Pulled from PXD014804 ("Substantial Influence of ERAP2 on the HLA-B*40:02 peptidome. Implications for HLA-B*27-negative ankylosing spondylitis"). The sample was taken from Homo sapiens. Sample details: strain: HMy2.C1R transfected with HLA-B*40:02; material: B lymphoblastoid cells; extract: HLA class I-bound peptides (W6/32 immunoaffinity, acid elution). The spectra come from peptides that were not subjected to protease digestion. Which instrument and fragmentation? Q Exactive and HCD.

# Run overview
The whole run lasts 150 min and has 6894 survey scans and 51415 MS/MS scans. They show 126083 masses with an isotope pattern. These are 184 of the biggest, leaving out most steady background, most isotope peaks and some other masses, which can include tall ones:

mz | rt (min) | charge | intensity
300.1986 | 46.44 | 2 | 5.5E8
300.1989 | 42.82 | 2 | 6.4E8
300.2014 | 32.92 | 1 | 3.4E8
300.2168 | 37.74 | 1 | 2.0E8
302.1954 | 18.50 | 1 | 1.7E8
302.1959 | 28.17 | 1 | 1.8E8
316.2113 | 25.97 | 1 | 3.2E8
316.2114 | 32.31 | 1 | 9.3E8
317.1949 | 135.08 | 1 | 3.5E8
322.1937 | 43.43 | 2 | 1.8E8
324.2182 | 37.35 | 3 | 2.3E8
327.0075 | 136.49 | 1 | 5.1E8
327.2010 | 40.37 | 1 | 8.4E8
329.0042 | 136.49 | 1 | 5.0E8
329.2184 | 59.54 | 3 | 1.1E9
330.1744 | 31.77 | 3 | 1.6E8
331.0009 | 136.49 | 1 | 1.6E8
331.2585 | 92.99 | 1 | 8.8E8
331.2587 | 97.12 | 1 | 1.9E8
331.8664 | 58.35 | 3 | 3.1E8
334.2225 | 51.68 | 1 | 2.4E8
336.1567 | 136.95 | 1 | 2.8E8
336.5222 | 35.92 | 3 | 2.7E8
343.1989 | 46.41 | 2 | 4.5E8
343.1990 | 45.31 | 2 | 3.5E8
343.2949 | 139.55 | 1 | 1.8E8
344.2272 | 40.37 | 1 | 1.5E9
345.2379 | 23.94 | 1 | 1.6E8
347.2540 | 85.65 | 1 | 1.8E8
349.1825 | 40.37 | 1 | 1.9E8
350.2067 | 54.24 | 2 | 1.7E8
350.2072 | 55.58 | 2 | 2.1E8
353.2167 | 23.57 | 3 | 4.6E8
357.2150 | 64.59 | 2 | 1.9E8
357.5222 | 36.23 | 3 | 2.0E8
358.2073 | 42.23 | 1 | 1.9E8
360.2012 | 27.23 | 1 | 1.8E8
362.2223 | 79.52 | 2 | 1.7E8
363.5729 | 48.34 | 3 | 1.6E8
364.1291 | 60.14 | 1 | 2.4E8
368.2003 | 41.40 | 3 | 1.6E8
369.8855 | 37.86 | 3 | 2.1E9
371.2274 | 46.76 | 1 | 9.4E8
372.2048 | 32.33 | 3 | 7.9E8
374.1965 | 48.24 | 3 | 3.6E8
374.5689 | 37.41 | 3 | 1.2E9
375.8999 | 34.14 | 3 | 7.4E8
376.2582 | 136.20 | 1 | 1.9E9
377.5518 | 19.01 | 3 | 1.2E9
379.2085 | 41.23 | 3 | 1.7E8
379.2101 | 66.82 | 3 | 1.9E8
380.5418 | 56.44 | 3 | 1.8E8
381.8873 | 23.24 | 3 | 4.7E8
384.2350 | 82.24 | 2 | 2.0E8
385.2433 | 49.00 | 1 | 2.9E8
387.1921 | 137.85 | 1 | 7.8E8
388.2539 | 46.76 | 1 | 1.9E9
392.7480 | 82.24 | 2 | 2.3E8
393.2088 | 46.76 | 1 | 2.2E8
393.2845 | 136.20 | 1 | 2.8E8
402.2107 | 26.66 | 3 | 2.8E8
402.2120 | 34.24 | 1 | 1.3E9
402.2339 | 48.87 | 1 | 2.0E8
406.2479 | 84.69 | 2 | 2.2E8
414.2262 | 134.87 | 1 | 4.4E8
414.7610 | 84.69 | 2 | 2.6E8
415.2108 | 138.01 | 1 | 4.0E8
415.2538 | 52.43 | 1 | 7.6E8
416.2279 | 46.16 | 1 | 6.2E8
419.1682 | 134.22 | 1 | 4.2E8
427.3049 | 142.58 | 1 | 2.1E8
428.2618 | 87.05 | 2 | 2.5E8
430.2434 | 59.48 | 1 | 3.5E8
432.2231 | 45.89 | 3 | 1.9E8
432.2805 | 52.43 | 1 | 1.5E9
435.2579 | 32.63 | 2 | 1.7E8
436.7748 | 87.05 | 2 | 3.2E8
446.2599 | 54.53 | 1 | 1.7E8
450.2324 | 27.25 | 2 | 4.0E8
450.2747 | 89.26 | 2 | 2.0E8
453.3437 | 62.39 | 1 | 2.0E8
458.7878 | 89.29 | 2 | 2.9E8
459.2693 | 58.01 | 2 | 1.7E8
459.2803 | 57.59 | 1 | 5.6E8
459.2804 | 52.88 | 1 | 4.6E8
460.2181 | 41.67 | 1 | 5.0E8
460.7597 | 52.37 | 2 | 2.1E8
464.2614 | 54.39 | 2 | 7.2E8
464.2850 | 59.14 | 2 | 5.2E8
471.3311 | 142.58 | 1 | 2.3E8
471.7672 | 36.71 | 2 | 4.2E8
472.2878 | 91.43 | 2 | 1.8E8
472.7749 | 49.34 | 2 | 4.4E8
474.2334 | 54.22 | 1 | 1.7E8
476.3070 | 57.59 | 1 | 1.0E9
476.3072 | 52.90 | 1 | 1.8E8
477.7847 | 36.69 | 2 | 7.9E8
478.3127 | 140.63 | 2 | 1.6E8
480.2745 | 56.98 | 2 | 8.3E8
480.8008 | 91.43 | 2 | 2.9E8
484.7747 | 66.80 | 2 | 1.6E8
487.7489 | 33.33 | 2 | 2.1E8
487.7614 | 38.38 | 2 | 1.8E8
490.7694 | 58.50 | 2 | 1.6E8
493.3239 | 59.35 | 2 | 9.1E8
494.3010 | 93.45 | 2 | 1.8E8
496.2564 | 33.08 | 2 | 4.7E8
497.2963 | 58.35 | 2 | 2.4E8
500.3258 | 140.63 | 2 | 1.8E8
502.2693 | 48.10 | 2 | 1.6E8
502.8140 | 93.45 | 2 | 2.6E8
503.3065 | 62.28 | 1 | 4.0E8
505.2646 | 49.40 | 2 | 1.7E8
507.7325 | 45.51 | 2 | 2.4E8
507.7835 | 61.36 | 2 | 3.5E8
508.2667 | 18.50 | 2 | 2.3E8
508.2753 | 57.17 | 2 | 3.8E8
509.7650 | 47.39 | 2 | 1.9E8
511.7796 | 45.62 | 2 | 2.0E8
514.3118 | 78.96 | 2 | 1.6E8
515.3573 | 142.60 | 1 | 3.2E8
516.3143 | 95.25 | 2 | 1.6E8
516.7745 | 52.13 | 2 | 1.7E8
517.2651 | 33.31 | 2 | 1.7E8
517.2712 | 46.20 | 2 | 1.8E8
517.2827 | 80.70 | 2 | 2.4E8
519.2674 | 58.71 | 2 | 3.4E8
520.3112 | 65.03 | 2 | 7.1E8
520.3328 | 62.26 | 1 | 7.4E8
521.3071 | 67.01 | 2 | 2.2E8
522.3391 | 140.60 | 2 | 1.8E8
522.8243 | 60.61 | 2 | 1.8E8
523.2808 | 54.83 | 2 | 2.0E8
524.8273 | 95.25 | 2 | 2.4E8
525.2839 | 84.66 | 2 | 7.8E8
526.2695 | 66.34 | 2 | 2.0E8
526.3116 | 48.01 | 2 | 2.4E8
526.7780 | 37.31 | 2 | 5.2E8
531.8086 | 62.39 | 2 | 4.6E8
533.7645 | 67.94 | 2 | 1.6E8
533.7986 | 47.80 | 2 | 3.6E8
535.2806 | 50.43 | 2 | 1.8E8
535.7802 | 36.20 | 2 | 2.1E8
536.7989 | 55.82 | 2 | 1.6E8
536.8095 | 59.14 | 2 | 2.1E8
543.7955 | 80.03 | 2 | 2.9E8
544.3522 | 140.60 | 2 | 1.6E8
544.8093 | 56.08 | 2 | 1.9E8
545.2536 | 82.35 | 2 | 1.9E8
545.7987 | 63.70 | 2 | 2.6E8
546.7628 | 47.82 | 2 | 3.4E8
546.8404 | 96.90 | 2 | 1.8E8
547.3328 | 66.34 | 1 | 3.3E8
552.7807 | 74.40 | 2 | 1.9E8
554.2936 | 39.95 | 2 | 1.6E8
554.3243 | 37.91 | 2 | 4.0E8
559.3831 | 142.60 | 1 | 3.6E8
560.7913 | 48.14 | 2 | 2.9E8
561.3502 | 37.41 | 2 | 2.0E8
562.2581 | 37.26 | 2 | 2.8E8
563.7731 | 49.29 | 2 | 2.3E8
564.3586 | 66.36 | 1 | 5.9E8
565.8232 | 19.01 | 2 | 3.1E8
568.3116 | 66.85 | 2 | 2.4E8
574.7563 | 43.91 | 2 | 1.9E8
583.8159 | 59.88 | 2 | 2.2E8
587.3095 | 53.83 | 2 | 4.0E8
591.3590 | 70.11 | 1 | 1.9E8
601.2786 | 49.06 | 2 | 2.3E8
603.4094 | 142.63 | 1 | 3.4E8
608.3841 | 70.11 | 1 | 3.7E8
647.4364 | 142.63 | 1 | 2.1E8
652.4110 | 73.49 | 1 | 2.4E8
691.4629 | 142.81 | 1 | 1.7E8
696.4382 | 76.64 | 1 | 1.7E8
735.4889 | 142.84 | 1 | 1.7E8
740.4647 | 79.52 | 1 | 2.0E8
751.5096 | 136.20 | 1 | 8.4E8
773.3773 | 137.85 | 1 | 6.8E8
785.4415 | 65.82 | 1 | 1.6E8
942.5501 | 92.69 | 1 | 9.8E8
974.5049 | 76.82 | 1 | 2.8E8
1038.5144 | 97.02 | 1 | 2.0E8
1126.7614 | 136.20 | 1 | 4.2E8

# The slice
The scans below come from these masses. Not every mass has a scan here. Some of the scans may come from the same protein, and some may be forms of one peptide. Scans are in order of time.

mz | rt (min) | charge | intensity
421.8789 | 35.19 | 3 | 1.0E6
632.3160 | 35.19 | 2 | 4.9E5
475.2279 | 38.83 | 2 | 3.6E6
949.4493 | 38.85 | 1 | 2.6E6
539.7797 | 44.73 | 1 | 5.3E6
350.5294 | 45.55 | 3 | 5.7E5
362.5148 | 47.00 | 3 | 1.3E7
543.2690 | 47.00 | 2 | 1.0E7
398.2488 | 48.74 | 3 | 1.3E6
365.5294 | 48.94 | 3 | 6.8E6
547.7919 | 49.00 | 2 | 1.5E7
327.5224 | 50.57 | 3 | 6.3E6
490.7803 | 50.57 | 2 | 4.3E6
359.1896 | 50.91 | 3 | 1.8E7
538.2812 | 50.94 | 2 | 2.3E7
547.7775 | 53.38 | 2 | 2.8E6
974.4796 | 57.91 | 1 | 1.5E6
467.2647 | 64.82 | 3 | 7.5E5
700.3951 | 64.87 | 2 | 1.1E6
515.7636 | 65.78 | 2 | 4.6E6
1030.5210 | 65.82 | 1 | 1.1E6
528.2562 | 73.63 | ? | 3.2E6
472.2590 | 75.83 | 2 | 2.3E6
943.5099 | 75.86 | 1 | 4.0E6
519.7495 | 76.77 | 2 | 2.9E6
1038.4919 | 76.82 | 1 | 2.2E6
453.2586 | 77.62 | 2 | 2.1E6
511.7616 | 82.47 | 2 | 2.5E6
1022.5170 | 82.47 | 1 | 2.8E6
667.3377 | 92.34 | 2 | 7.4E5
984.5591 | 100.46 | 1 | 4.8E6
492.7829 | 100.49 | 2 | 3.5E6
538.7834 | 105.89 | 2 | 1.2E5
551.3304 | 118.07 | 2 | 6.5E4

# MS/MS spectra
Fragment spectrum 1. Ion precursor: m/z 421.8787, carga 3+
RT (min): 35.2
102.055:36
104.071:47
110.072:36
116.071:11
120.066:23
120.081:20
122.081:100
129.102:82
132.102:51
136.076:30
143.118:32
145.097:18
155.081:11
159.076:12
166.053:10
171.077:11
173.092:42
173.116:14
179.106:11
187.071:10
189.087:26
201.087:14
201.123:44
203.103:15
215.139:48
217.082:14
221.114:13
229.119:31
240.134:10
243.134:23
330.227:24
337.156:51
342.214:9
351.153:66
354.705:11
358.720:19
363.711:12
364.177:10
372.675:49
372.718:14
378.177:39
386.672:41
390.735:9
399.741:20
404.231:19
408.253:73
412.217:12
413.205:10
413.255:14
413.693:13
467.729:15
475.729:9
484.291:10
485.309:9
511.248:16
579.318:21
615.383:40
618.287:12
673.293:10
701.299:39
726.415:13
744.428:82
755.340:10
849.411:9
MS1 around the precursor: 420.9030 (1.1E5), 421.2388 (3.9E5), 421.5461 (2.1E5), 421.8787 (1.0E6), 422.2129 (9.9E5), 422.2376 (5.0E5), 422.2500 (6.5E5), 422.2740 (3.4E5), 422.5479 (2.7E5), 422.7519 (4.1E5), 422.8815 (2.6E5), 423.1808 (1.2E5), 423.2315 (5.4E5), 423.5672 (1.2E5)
Interpreted peaks: y1-H2O 102.055, imm H 110.072, y1 120.066, imm F 120.081, y2-H2O 203.103, a2 215.139, y2 221.114, b2 243.134, y8(2+) 475.729, y9(2+) 511.248, y7 849.411
Match: LEATSEHFKTT
Confidence: 0.90
Alternatives: none

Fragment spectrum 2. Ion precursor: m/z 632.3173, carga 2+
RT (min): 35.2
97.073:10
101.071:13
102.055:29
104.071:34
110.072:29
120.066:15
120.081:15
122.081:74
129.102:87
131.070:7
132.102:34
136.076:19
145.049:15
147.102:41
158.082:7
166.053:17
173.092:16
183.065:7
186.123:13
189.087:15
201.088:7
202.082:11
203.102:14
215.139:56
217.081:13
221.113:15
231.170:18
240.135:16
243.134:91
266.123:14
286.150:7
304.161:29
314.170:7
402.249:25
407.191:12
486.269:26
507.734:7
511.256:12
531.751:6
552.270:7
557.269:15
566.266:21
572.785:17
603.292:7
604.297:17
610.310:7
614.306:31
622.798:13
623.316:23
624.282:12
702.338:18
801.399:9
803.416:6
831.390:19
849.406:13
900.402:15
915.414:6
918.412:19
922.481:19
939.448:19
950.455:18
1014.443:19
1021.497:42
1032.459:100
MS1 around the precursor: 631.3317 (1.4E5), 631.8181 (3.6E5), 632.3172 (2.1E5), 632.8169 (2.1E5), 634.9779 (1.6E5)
The same neutral mass as scan 1, at another charge and at about the same time. The peaks in common include scan 1's b2, y1, y2, y7 and y9(2+).
Interpreted peaks: y1-H2O 102.055, imm H 110.072, y1 120.066, imm F 120.081, y2-H2O 203.102, a2 215.139, y2 221.113, b2 243.134, b3 314.170, y9(2+) 511.256, b10(2+) 572.785, precursor-H2O(2+) 623.316, y7-H2O 831.390, y7 849.406, b8 915.414, y8 950.455, y9 1021.497
Match: LEATSEHFKTT
Confidence: 0.98
Alternatives: none

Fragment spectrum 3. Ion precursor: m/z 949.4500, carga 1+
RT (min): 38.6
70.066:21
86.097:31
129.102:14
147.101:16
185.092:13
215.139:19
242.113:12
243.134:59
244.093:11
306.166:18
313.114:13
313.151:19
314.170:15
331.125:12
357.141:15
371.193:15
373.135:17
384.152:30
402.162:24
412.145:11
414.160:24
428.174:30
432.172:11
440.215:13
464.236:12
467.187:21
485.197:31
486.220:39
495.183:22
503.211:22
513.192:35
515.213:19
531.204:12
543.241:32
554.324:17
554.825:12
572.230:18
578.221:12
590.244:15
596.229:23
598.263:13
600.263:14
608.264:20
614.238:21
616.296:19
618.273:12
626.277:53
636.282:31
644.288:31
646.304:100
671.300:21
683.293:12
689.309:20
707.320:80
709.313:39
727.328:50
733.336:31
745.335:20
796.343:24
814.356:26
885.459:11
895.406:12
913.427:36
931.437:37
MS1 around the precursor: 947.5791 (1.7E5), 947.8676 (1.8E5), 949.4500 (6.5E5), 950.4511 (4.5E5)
Interpreted peaks: imm L/I 86.097, a2 215.139, b2 243.134, int. AGD 244.093, y3 306.166, b3 314.170, int. GDGT 331.125, b4 371.193, int. EAGD 373.135, y5 464.236, b5 486.220, b6 543.241, a7 616.296, y7-H2O 618.273, b7-H2O 626.277, y7 636.282, b7 644.288, y8-H2O 689.309, y8 707.320, b8-H2O 727.328, b8 745.335, b9-H2O 814.356, precursor-H2O 931.437
Match: IEAGDGTTSV
Confidence: 0.99
Alternatives: none

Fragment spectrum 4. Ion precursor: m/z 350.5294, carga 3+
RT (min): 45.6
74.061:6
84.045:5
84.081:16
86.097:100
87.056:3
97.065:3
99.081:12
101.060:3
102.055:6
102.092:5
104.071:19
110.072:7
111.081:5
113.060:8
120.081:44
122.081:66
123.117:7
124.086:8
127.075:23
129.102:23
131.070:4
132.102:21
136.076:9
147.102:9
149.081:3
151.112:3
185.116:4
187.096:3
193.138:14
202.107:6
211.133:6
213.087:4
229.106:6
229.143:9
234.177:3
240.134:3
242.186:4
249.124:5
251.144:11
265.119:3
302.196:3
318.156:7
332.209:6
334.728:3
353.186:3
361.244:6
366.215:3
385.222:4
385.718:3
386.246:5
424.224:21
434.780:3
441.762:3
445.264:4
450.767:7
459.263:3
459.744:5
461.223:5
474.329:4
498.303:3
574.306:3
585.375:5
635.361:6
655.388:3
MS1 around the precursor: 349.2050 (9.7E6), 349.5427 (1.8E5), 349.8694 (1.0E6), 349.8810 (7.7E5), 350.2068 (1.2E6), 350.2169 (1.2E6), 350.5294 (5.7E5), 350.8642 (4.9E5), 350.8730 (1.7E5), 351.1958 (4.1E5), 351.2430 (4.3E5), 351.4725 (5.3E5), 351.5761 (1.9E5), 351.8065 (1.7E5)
Interpreted peaks: imm E-H2O 84.045, imm L/I 86.097, imm E 102.055, imm H 110.072, y1 132.102, b3 385.222, b8(2+) 459.744, b4 498.303, b5 635.361
Match: LDRLHPEGL
Confidence: 0.30
Alternatives: RELVHPDAL (prob. 0.25); other (prob. 0.45)
Different peptides fit this precursor.

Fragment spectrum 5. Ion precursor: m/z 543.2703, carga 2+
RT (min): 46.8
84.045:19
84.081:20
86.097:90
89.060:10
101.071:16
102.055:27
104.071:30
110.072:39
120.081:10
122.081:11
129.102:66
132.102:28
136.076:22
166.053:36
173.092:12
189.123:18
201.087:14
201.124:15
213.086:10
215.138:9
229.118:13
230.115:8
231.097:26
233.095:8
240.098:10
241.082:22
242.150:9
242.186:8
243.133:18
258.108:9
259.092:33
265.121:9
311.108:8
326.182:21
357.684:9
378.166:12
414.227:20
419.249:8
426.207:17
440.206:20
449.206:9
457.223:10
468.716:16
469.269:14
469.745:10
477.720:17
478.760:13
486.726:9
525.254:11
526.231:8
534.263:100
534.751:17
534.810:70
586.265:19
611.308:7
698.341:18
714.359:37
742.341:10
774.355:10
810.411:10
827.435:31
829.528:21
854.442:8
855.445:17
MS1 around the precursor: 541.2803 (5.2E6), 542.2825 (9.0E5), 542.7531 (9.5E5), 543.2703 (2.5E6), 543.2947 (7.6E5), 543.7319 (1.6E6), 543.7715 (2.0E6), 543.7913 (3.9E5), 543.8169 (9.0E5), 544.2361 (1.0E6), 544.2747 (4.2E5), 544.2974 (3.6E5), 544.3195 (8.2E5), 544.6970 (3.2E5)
Interpreted peaks: imm E-H2O 84.045, imm K-NH3 84.081, imm L/I 86.097, a1 102.055, imm H 110.072, y1 132.102, y2 189.123, int. EI-CO 215.138, y4(2+) 229.118, a2 231.097, b2-H2O 241.082, int. IK 242.186, int. EI 243.133, b2 259.092, y3 326.182, y6(2+) 357.684, y7(2+) 414.227, b7-H2O(2+) 440.206, b7(2+) 449.206, y4 457.223, b8-H2O(2+) 468.716, y8-H2O(2+) 469.745, b8(2+) 477.720, precursor-H2O(2+) 534.263, precursor-NH3(2+) 534.751, y5 586.265, b5-H2O 611.308, y6 714.359, b6-H2O 742.341, y7-NH3 810.411, y7 827.435
Match: EEIKEMHGL
Confidence: 0.99
Alternatives: none

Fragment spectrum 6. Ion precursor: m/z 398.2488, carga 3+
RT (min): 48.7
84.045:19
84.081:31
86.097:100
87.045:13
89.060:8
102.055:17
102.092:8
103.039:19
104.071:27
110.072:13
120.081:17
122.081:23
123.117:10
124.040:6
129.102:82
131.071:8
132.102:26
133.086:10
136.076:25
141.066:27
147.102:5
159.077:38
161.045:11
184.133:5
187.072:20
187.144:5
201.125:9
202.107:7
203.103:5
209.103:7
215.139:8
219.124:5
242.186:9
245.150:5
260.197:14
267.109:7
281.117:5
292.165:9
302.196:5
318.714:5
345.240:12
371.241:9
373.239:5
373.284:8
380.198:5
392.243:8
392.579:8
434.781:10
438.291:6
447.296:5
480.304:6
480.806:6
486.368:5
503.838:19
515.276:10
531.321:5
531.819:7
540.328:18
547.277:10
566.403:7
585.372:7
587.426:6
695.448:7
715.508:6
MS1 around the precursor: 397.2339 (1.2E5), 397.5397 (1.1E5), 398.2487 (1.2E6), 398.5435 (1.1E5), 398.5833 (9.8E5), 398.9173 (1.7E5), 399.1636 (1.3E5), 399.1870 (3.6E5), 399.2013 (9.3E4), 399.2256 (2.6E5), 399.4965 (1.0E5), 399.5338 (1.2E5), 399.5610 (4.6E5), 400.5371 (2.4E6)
Interpreted peaks: imm E-H2O 84.045, imm K-NH3 84.081, imm L/I 86.097, imm E 102.055, y1 132.102, imm Y 136.076, a2 159.077, b2 187.072, y3(2+) 187.144, y2-H2O 242.186, y2 260.197, y3 373.284, precursor-H2O(3+) 392.243, precursor-H2O(3+) iso1 392.579, y4 486.368, y8(2+) 503.838, b9(2+) 531.321, b9(2+) iso1 531.819, y6 715.508
Match: GEYKKTLLKL
Confidence: 0.99
Alternatives: none

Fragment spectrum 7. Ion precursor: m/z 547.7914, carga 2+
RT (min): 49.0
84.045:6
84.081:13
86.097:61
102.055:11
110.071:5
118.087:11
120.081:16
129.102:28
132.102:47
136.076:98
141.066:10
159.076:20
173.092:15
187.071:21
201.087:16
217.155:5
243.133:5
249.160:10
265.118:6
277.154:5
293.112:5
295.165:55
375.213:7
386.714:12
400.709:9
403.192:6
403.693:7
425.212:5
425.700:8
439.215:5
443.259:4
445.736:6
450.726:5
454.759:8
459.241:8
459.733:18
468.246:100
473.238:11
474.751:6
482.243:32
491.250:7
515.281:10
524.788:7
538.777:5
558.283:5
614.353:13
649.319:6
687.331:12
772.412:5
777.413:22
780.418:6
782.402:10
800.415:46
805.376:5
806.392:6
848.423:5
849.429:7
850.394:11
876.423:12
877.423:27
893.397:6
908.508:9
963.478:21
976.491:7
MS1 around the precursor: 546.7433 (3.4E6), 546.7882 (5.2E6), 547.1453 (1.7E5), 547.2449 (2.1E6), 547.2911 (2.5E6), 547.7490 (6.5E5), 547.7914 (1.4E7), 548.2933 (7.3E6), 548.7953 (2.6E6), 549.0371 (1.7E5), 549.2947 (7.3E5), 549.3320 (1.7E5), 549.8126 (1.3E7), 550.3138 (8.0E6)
Interpreted peaks: imm E-H2O 84.045, imm K-NH3 84.081, imm L/I 86.097, imm E 102.055, y1 132.102, imm Y 136.076, a2 159.076, b2 187.071, int. EL 243.133, y2-H2O 277.154, y2 295.165, b7(2+) 400.709, b4 443.259, y7(2+) 454.759, b8-H2O(2+) 473.238, b8(2+) 482.243, b5 558.283, b6 687.331, y6 780.418, b7-H2O 782.402, b7 800.415, y7 908.508, b8 963.478
Match: GEKKDELYL
Confidence: 0.99
Alternatives: none

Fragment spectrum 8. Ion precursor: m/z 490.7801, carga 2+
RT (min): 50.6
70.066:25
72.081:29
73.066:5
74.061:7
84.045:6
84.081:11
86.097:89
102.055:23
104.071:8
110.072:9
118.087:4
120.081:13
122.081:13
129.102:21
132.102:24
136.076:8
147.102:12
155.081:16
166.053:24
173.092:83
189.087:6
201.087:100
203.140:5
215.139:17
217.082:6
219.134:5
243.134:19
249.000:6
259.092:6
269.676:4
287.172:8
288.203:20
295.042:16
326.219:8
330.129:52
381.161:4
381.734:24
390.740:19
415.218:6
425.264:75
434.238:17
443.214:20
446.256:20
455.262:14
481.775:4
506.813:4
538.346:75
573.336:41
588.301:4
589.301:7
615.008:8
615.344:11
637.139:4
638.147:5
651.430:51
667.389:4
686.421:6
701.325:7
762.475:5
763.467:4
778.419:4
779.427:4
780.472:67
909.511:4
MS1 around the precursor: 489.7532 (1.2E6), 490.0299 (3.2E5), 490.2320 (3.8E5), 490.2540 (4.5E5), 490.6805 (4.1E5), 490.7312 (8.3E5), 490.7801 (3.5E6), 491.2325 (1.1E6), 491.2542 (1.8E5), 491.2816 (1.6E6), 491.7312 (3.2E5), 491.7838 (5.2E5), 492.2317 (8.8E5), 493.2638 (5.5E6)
Interpreted peaks: imm E-H2O 84.045, imm L/I 86.097, imm E 102.055, imm H 110.072, y1 132.102, a2 173.092, b2 201.087, int. EL-CO 215.139, int. EL 243.134, int. EE 259.092, y4(2+) 269.676, y2 288.203, y5(2+) 326.219, b3 330.129, y6-H2O(2+) 381.734, y6(2+) 390.740, a4 415.218, y3 425.264, b4 443.214, y7-H2O(2+) 446.256, y7(2+) 455.262, precursor-H2O(2+) 481.775, y4 538.346, y5 651.430, y6 780.472, y7 909.511
Match: AEELIHRL
Confidence: 0.99
Alternatives: none

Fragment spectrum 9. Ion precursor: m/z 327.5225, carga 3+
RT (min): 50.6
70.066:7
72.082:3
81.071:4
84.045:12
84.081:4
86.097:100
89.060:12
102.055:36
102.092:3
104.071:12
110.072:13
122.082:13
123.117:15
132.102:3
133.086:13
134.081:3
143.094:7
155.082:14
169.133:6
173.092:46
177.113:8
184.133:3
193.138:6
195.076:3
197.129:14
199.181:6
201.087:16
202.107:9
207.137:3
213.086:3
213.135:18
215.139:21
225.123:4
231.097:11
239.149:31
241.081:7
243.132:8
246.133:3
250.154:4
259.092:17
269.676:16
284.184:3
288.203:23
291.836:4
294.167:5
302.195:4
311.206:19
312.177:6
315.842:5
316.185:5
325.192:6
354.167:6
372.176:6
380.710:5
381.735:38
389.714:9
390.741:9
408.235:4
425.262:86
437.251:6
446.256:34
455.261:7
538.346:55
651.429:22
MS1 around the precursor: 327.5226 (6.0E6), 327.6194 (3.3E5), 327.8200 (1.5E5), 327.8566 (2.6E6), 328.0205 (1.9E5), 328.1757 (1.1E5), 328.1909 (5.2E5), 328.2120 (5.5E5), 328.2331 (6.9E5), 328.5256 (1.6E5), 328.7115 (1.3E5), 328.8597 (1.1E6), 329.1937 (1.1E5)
The same neutral mass as scan 8, at another charge and at about the same time. Recurring here: that scan's y1, y2, y3, y4, y4(2+), y5, y6(2+) and y7(2+).
Interpreted peaks: imm E-H2O 84.045, imm L/I 86.097, imm E 102.055, imm H 110.072, y1 132.102, a2 173.092, b2 201.087, y3(2+) 213.135, int. EL-CO 215.139, int. EL-H2O 225.123, int. EE-CO 231.097, int. EE-H2O 241.081, int. EL 243.132, int. EE 259.092, y4(2+) 269.676, y2 288.203, int. HR 294.167, int. EEL-H2O 354.167, int. EEL 372.176, y6-H2O(2+) 381.735, y6(2+) 390.741, y3-NH3 408.235, y3 425.262, y7-H2O(2+) 446.256, y7(2+) 455.261, y4 538.346, y5 651.429
Match: AEELIHRL
Confidence: 0.99
Alternatives: none

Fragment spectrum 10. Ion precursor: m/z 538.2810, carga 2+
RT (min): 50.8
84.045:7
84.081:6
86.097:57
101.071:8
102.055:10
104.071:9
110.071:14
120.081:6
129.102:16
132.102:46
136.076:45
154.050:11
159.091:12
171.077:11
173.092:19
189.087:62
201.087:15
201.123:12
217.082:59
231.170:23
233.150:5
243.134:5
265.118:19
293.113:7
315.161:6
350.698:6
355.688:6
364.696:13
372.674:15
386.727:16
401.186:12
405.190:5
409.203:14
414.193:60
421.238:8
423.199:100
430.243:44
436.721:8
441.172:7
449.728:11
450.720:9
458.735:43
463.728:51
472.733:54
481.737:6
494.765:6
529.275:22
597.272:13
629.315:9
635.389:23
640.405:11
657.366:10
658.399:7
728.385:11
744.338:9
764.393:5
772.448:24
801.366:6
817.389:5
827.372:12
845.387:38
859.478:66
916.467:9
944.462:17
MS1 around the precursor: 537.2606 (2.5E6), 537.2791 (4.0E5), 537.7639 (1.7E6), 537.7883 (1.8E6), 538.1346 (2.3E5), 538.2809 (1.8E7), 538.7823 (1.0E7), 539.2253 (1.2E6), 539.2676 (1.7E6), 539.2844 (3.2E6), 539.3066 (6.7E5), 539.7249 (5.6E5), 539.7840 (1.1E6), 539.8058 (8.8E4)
Interpreted peaks: imm E-H2O 84.045, imm L/I 86.097, imm E 102.055, imm H 110.071, imm F 120.081, y1 132.102, a2 189.087, int. TV 201.123, b2 217.082, y2 231.170, b6(2+) 372.674, y6(2+) 386.727, b7-H2O(2+) 414.193, y7-H2O(2+) 421.238, b7(2+) 423.199, y7(2+) 430.243, b4 441.172, b8-H2O(2+) 463.728, b8(2+) 472.733, y8(2+) 494.765, precursor-H2O(2+) 529.275, b5 597.272, y5 635.389, b6 744.338, y6 772.448, b7-H2O 827.372, b7 845.387, y7 859.478, a8 916.467, b8 944.462
Match: SESHRFTVL
Confidence: 0.99
Alternatives: none

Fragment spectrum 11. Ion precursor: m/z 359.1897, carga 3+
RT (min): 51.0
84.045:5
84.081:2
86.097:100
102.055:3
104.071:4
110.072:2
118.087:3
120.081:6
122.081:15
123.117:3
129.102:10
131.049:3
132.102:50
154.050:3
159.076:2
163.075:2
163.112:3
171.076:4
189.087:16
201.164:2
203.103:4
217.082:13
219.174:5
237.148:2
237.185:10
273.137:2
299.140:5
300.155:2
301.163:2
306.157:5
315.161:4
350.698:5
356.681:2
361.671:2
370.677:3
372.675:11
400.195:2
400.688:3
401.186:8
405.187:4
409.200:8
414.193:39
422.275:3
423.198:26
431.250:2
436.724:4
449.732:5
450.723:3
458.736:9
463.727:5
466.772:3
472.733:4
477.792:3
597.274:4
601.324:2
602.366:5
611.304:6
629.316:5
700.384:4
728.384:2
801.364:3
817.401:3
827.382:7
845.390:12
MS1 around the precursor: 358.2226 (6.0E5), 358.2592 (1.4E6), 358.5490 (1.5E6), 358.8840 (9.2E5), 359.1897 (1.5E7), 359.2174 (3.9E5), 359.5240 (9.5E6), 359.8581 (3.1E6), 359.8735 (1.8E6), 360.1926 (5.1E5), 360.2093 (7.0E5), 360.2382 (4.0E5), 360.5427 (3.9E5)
The same neutral mass as scan 10, in a different charge state and at about the same time. Shared peaks include that scan's b2, b5, b6(2+), b7, b7(2+), b8(2+) and y1.
Interpreted peaks: imm E-H2O 84.045, imm L/I 86.097, imm E 102.055, imm H 110.072, imm F 120.081, y1 132.102, a2 189.087, b2 217.082, b5(2+) 299.140, b6(2+) 372.675, b7-H2O(2+) 414.193, b7(2+) 423.198, b8-H2O(2+) 463.727, b8(2+) 472.733, b5 597.274, b7-H2O 827.382, b7 845.390
Match: SESHRFTVL
Confidence: 0.99
Alternatives: none

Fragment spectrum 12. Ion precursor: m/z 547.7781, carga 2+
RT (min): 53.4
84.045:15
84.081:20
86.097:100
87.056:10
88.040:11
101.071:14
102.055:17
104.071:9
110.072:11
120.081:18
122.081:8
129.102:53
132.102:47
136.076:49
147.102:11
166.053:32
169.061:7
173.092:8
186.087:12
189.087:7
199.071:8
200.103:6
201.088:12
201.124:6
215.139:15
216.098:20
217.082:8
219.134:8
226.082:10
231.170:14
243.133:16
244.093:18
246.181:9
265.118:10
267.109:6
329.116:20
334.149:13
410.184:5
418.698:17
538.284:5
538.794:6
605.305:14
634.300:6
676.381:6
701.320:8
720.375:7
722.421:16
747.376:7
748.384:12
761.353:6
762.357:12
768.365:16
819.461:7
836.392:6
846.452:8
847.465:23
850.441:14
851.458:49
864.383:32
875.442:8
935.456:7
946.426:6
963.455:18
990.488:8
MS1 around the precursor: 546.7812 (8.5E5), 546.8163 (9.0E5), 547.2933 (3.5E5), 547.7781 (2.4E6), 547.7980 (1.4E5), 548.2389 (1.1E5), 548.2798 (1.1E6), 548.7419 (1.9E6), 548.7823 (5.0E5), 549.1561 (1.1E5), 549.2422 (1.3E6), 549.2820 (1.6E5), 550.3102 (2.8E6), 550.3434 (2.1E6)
Interpreted peaks: imm E-H2O 84.045, imm L/I 86.097, a1 87.056, imm E 102.055, y1 132.102, imm Y 136.076, int. EA-CO 173.092, int. EA 201.088, a2 216.098, b2-H2O 226.082, y2 231.170, b2 244.093, int. TY 265.118, b6 701.320, y6 722.421, a7 836.392, y7 851.458, b7 864.383, a8 935.456, b8-NH3 946.426, b8 963.455
Match: NEEARTYVL
Confidence: 0.99
Alternatives: none

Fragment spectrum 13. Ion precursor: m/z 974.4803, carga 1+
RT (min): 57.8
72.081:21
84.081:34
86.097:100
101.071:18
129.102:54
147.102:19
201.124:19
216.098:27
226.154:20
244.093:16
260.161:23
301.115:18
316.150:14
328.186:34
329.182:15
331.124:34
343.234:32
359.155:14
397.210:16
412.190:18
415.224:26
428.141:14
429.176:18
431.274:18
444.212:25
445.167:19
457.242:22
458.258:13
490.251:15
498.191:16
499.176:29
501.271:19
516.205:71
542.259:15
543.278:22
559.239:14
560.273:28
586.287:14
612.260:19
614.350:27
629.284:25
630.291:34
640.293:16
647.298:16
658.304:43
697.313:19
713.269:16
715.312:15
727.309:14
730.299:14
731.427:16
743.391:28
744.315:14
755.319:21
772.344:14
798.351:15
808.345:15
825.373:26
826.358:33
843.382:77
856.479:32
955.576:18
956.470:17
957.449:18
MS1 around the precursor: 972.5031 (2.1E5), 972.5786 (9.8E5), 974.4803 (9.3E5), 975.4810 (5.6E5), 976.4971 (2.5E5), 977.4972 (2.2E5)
Interpreted peaks: imm V 72.081, imm L/I 86.097, imm Q 101.071, int. DNA 301.115, int. DIS 316.150, b3 328.186, int. ISQ 329.182, int. SQD 331.124, b4-H2O 397.210, b4 415.224, int. SQDN 445.167, y5-H2O 542.259, b5 543.278, y5 560.273, y6-H2O 629.284, b6-H2O 640.293, y6 647.298, b6 658.304, b7-NH3 755.319, b7 772.344, b8-H2O 825.373, b8-NH3 826.358, b8 843.382, precursor-H2O 956.470, precursor-NH3 957.449
Match: VDISQDNAL
Confidence: 0.99
Alternatives: none

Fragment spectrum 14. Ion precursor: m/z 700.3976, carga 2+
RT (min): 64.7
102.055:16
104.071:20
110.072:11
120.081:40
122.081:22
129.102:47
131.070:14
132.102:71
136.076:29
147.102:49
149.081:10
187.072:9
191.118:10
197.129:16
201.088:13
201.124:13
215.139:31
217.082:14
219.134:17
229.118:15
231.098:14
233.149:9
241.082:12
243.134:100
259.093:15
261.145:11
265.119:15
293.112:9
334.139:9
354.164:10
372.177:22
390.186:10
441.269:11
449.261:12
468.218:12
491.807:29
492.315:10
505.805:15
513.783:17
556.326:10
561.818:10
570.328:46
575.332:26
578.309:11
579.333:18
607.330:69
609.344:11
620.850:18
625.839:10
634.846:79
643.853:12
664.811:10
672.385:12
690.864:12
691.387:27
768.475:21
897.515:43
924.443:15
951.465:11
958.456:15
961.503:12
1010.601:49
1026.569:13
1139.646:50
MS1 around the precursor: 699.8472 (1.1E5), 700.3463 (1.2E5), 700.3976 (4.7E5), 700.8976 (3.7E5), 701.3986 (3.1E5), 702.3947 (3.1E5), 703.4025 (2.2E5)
Interpreted peaks: imm E 102.055, y1 132.102, a2 215.139, int. EE-CO 231.098, int. EE-H2O 241.082, b2 243.134, int. EE 259.093, y2 261.145, y3-H2O 372.177, y3 390.186, b7(2+) 449.261, b8(2+) 505.805, b9-NH3(2+) 561.818, b9(2+) 570.328, y9(2+) 579.333, b10-H2O(2+) 625.839, b10(2+) 634.846, y10(2+) 643.853, precursor-H2O(2+) 691.387, b6 768.475, b7 897.515, b8 1010.601, b9 1139.646
Match: LEKRLQEIEEL
Confidence: 0.90
Alternatives: none

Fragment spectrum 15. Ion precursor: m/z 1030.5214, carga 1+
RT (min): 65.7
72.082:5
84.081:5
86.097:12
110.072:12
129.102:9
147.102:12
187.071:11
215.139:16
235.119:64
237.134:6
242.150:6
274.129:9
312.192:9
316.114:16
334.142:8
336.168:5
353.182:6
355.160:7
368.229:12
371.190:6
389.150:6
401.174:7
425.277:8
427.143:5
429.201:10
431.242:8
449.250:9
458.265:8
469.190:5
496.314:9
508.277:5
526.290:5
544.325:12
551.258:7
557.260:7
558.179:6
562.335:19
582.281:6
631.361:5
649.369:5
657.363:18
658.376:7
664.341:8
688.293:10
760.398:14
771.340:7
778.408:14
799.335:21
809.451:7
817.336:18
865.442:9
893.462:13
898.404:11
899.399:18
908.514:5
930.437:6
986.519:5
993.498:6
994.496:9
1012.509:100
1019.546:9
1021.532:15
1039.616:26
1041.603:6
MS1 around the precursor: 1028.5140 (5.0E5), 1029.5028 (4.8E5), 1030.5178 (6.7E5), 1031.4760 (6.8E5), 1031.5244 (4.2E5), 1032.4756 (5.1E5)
Interpreted peaks: imm L/I 86.097, imm H 110.072, int. TI 215.139, b2 235.119, int. PTI 312.192, b3 336.168, int. PTII 425.277, b4-H2O 431.242, b4 449.250, y4 469.190, b5-H2O 544.325, b5 562.335, y5 582.281, b6-H2O 631.361, b6 649.369, b7-H2O 760.398, b7 778.408, b8 865.442, y8 893.462, precursor-H2O 1012.509
Match: HPTIISESF
Confidence: 0.98
Alternatives: none

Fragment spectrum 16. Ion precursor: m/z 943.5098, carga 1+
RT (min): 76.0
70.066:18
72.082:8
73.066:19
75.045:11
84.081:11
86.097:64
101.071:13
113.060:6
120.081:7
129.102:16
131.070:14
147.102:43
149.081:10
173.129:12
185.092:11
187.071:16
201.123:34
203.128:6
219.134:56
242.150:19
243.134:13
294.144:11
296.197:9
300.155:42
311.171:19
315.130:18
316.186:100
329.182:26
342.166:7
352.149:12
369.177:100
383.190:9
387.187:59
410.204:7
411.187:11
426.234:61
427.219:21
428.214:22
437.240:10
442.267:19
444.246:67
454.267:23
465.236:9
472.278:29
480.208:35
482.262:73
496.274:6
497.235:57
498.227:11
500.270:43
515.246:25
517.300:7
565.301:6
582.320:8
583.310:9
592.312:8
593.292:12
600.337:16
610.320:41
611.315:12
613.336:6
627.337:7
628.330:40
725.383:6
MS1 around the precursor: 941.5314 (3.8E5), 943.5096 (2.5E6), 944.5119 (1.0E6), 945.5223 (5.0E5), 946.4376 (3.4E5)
Interpreted peaks: imm P 70.066, imm L/I 86.097, imm Q 101.071, int. PS 185.092, b2 187.071, y2-H2O 201.123, y2 219.134, int. IQ 242.150, int. EL 243.134, b3 300.155, int. SIQ-H2O 311.171, y3 316.186, int. SIQ 329.182, b4-H2O 369.177, b4 387.187, y4-H2O 426.234, y4-NH3 427.219, int. LSIQ 442.267, y4 444.246, a5 472.278, b5-H2O 482.262, b5 500.270, a6 600.337, b6-H2O 610.320, y6-NH3 627.337, b6 628.330, b7 725.383
Match: GELSIQPSL
Confidence: 0.99
Alternatives: none

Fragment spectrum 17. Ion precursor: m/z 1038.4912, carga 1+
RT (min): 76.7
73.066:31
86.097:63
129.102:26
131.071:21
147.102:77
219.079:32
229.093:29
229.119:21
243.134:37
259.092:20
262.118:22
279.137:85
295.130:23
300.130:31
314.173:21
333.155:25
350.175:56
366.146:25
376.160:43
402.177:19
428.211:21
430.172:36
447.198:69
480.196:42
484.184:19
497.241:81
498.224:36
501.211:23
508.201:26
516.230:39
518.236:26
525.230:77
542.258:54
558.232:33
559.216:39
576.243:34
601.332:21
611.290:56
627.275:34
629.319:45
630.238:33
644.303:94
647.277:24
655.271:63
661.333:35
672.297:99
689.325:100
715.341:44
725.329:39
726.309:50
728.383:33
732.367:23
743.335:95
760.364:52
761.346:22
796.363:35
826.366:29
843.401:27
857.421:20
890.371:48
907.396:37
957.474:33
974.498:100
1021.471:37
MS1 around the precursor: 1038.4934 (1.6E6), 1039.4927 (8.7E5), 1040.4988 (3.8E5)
Interpreted peaks: imm L/I 86.097, int. AM[Oxidation] 219.079, int. NN 229.093, b2 243.134, int. NF 262.118, y2 279.137, int. ANN 300.130, b3 314.173, int. NFA 333.155, y3 350.175, int. FAM[Oxidation] 366.146, int. NNF 376.160, b4 428.211, int. ANNF 447.198, y4 497.241, b5-NH3 525.230, b5 542.258, y5 611.290, a6 661.333, b6-NH3 672.297, b6 689.325, y6 725.329, a7 732.367, b7-NH3 743.335, b7 760.364, y7 796.363, b8-CH4SO 843.401, b8-NH3 890.371, b8 907.396, precursor-CH4SO 974.498, precursor-NH3 1021.471
Match: LEANNFAM[Oxidation]L
Confidence: 0.99
Alternatives: none

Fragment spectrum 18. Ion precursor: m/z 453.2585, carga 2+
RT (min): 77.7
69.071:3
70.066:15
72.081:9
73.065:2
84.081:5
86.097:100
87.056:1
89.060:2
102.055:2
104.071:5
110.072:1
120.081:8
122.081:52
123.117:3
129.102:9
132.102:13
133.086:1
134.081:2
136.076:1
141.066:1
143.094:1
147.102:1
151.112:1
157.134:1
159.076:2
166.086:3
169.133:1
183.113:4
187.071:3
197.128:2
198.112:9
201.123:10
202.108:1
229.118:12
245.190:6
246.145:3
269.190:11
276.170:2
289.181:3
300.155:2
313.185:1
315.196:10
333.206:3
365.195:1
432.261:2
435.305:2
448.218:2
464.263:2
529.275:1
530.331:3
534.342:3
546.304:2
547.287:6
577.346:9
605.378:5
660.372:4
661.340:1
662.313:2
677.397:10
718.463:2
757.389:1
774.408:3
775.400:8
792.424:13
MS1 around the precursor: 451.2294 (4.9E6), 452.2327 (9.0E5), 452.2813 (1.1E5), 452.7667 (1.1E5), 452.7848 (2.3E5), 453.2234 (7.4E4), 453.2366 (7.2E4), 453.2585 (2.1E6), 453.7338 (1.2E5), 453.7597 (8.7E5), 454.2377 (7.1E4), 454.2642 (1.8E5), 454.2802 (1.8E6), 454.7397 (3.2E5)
Interpreted peaks: imm V 72.081, imm K-NH3 84.081, imm L/I 86.097, imm N 87.056, imm F 120.081, y1 132.102, a2 201.123, b2 229.118, y2 246.145, int. FK 276.170, int. FKGV 432.261, int. DFKG 448.218, y5 530.331, b6 660.372, y6 677.397, b7-NH3 757.389, b7 774.408, y7-NH3 775.400, y7 792.424
Match: IDFKGVNL
Confidence: 0.95
Alternatives: none

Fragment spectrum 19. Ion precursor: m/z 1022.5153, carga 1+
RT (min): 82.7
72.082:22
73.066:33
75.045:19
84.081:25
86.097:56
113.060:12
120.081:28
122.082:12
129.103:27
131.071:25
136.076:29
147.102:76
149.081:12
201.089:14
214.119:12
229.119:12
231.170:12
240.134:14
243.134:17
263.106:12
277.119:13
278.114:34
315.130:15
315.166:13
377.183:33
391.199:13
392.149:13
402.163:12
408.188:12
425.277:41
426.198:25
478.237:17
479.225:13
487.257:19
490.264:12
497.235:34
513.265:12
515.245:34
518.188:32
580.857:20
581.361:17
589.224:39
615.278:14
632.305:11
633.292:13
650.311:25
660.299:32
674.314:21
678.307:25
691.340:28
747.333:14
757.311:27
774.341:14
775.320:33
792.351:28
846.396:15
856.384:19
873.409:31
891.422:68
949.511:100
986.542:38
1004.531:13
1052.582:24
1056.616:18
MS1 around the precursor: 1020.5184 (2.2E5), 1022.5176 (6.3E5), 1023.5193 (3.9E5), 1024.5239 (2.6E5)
Interpreted peaks: imm V 72.082, imm L/I 86.097, imm Y 136.076, b2 201.089, y2 231.170, b4 315.130, int. GGSL 315.166, int. YNV 377.183, int. LYN 391.199, b5 402.163, y4-H2O 490.264, b6-H2O 497.235, b6 515.245, a7 650.311, b7-H2O 660.299, b7 678.307, b8-H2O 774.341, b8-NH3 775.320, b8 792.351, b9-H2O 873.409, b9 891.422
Match: AEGGSLYNVL
Confidence: 0.99
Alternatives: none

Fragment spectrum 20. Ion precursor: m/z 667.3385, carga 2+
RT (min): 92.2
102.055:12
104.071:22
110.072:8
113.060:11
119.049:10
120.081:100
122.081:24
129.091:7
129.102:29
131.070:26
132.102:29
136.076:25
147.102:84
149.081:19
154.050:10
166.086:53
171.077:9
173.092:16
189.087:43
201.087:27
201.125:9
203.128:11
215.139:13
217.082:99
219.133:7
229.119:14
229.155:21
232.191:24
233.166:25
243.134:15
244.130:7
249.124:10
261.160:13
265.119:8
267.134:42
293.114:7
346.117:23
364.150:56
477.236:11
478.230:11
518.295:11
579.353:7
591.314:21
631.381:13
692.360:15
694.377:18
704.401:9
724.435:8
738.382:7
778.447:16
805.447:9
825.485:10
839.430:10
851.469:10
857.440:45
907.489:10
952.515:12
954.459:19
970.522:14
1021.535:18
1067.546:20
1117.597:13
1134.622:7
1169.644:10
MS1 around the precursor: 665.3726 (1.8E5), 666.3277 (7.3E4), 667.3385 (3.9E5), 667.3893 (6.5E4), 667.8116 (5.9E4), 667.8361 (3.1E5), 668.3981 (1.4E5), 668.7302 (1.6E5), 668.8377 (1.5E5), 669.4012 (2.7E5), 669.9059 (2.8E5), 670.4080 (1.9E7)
Interpreted peaks: imm E 102.055, imm F 120.081, imm Y 136.076, y1 166.086, a2 189.087, int. LT 215.139, b2 217.082, int. FL-CO 233.166, int. DK 244.130, y2-H2O 249.124, int. FL 261.160, y2 267.134, b3 364.150, b4 477.236, int. YDKA 478.230, y5 579.353, y6 694.377, y7-H2O 839.430, y7 857.440, y8-H2O 952.515, b8 954.459, y8 970.522, b9 1067.546, y9 1117.597
Match: SEFLYDKALTF
Confidence: 0.99
Alternatives: none

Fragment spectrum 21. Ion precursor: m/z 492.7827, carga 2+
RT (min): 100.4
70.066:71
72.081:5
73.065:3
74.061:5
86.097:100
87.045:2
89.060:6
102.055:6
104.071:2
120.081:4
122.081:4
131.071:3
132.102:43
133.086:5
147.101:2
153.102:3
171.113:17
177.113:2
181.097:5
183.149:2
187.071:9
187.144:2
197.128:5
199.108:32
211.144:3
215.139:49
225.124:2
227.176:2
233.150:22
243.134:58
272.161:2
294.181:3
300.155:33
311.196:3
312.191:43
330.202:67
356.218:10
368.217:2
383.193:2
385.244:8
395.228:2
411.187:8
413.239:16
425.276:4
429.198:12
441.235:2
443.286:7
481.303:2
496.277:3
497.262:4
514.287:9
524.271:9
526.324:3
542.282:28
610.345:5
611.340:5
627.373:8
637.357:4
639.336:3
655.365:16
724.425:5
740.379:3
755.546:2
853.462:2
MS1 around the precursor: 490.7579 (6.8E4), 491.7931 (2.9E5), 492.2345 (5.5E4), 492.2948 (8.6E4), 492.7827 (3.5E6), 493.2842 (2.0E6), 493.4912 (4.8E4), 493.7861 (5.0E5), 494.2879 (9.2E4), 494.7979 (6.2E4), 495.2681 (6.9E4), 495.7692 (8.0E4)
Interpreted peaks: imm P 70.066, imm T 74.061, imm L/I 86.097, imm E 102.055, y1 132.102, int. LG 171.113, int. PT-H2O 181.097, int. IP-CO 183.149, int. GE 187.071, int. PT 199.108, int. IP 211.144, a2 215.139, b2-H2O 225.124, y2 233.150, b2 243.134, int. ELG 300.155, y3-H2O 312.191, y3 330.202, b3 356.218, a4 385.244, b4-H2O 395.228, b4 413.239, y4-H2O 425.276, int. ELGE 429.198, int. EIPT 441.235, y4 443.286, a5 514.287, b5-H2O 524.271, b5 542.282, y6-H2O 611.340, a6 627.373, b6-H2O 637.357, b6 655.365, y7-H2O 724.425, b8 853.462
Match: LELGEIPTL
Confidence: 0.99
Alternatives: none

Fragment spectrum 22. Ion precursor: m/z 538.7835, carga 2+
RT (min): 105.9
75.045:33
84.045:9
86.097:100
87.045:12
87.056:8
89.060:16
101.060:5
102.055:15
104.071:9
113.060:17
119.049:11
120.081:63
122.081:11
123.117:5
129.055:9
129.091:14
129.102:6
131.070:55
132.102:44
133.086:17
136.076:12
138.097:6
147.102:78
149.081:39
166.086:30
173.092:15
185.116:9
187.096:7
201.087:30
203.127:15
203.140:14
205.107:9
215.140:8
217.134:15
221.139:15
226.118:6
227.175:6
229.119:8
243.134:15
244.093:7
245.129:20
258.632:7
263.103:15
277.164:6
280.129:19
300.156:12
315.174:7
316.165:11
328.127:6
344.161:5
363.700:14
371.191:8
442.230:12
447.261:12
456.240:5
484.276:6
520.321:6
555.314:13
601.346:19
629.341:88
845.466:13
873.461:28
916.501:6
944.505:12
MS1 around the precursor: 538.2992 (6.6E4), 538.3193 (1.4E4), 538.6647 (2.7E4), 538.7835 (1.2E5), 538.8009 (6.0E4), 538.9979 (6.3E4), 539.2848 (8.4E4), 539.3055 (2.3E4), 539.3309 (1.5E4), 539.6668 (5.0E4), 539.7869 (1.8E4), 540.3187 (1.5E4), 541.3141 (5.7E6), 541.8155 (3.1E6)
Interpreted peaks: imm E-H2O 84.045, imm L/I 86.097, imm N 87.056, imm E 102.055, imm F 120.081, y1 166.086, a2 173.092, b2 201.087, y2-NH3 263.103, y2 280.129, b3 300.156, b4 371.191, b5 442.230, b6 555.314
Match: AEVAALLENF
Confidence: 0.99
Alternatives: none

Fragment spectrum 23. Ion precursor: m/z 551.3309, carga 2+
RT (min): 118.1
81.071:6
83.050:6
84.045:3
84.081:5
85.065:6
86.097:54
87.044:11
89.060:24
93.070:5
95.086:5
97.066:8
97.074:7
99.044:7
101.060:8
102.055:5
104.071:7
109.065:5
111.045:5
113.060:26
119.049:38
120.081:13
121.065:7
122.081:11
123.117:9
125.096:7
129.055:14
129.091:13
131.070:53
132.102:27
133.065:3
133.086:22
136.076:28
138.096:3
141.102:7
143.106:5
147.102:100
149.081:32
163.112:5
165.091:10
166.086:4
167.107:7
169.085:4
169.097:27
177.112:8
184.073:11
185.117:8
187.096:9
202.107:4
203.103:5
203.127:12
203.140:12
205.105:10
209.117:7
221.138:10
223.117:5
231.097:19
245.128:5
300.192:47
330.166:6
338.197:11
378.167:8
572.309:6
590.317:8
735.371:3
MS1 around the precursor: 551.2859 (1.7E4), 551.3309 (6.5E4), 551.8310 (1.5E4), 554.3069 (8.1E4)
Interpreted peaks: imm E-H2O 84.045, imm L/I 86.097, imm E 102.055, imm F 120.081, y1 132.102, a2 203.103, y2 203.140, b2 231.097, y3 300.192, b3 330.166, b5-H2O 572.309, b5 590.317
Match: TEVFILVPAL
Confidence: 0.99
Alternatives: none

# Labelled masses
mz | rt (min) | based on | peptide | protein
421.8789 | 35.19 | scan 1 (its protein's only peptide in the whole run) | LEATSEHFKTT | VAMP8 (rests on one peptide)
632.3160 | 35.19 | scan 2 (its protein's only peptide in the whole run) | LEATSEHFKTT | VAMP8 (rests on one peptide)
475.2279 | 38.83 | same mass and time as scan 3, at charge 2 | IEAGDGTTSV | CCT4
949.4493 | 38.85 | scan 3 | IEAGDGTTSV | CCT4
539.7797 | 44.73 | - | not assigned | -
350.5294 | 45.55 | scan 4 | LDRLHPEGL (only a guess) | -
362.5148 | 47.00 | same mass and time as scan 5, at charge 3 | EEIKEMHGL | BOLA3
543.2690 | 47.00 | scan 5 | EEIKEMHGL | BOLA3
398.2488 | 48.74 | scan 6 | GEYKKTLLKL | ANXA6
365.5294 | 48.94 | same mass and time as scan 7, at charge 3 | GEKKDELYL | GSK3A
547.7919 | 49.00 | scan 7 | GEKKDELYL | GSK3A
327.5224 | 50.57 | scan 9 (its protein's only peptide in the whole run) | AEELIHRL | AXIN1 (rests on one peptide)
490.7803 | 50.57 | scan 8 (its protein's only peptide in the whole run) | AEELIHRL | AXIN1 (rests on one peptide)
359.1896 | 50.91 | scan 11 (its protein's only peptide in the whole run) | SESHRFTVL | MTMR6 (rests on one peptide)
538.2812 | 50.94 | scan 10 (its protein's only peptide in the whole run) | SESHRFTVL | MTMR6 (rests on one peptide)
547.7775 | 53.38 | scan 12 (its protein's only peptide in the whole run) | NEEARTYVL | MAP3K6 (rests on one peptide)
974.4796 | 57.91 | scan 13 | VDISQDNAL | SH3BGRL3
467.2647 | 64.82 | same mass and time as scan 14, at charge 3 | LEKRLQEIEEL | SRPK2
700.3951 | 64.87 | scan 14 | LEKRLQEIEEL | SRPK2
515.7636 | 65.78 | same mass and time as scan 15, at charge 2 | HPTIISESF | CCT4
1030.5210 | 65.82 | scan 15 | HPTIISESF | CCT4
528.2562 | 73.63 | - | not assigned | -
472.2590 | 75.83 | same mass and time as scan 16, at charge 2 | GELSIQPSL | GSK3A
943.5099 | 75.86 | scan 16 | GELSIQPSL | GSK3A
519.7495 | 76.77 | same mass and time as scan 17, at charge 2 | LEANNFAM[Oxidation]L | HM13
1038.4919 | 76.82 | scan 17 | LEANNFAM[Oxidation]L | HM13
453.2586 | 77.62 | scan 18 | IDFKGVNL | DDX52
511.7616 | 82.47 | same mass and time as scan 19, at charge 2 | AEGGSLYNVL | MAP3K7
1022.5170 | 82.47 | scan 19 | AEGGSLYNVL | MAP3K7
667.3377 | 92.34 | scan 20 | SEFLYDKALTF | DHX57
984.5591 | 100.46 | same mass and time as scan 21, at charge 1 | LELGEIPTL | SKP2
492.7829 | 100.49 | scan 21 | LELGEIPTL | SKP2
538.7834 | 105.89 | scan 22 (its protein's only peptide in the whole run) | AEVAALLENF | CXCR3 (rests on one peptide)
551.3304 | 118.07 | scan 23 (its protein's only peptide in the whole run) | TEVFILVPAL | SLC41A1 (or a close relative) (rests on one peptide)

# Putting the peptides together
- Scans 3 and 15: 2 peptides of T-complex protein 1 subunit delta (CCT4, P50991). These scans cover residues 100-109 and 129-137 of its 539 residues.
- Scans 7 and 16: 2 peptides of Glycogen synthase kinase-3 alpha (GSK3A, P49840). These scans cover residues 183-191 and 428-436 of its 483 residues.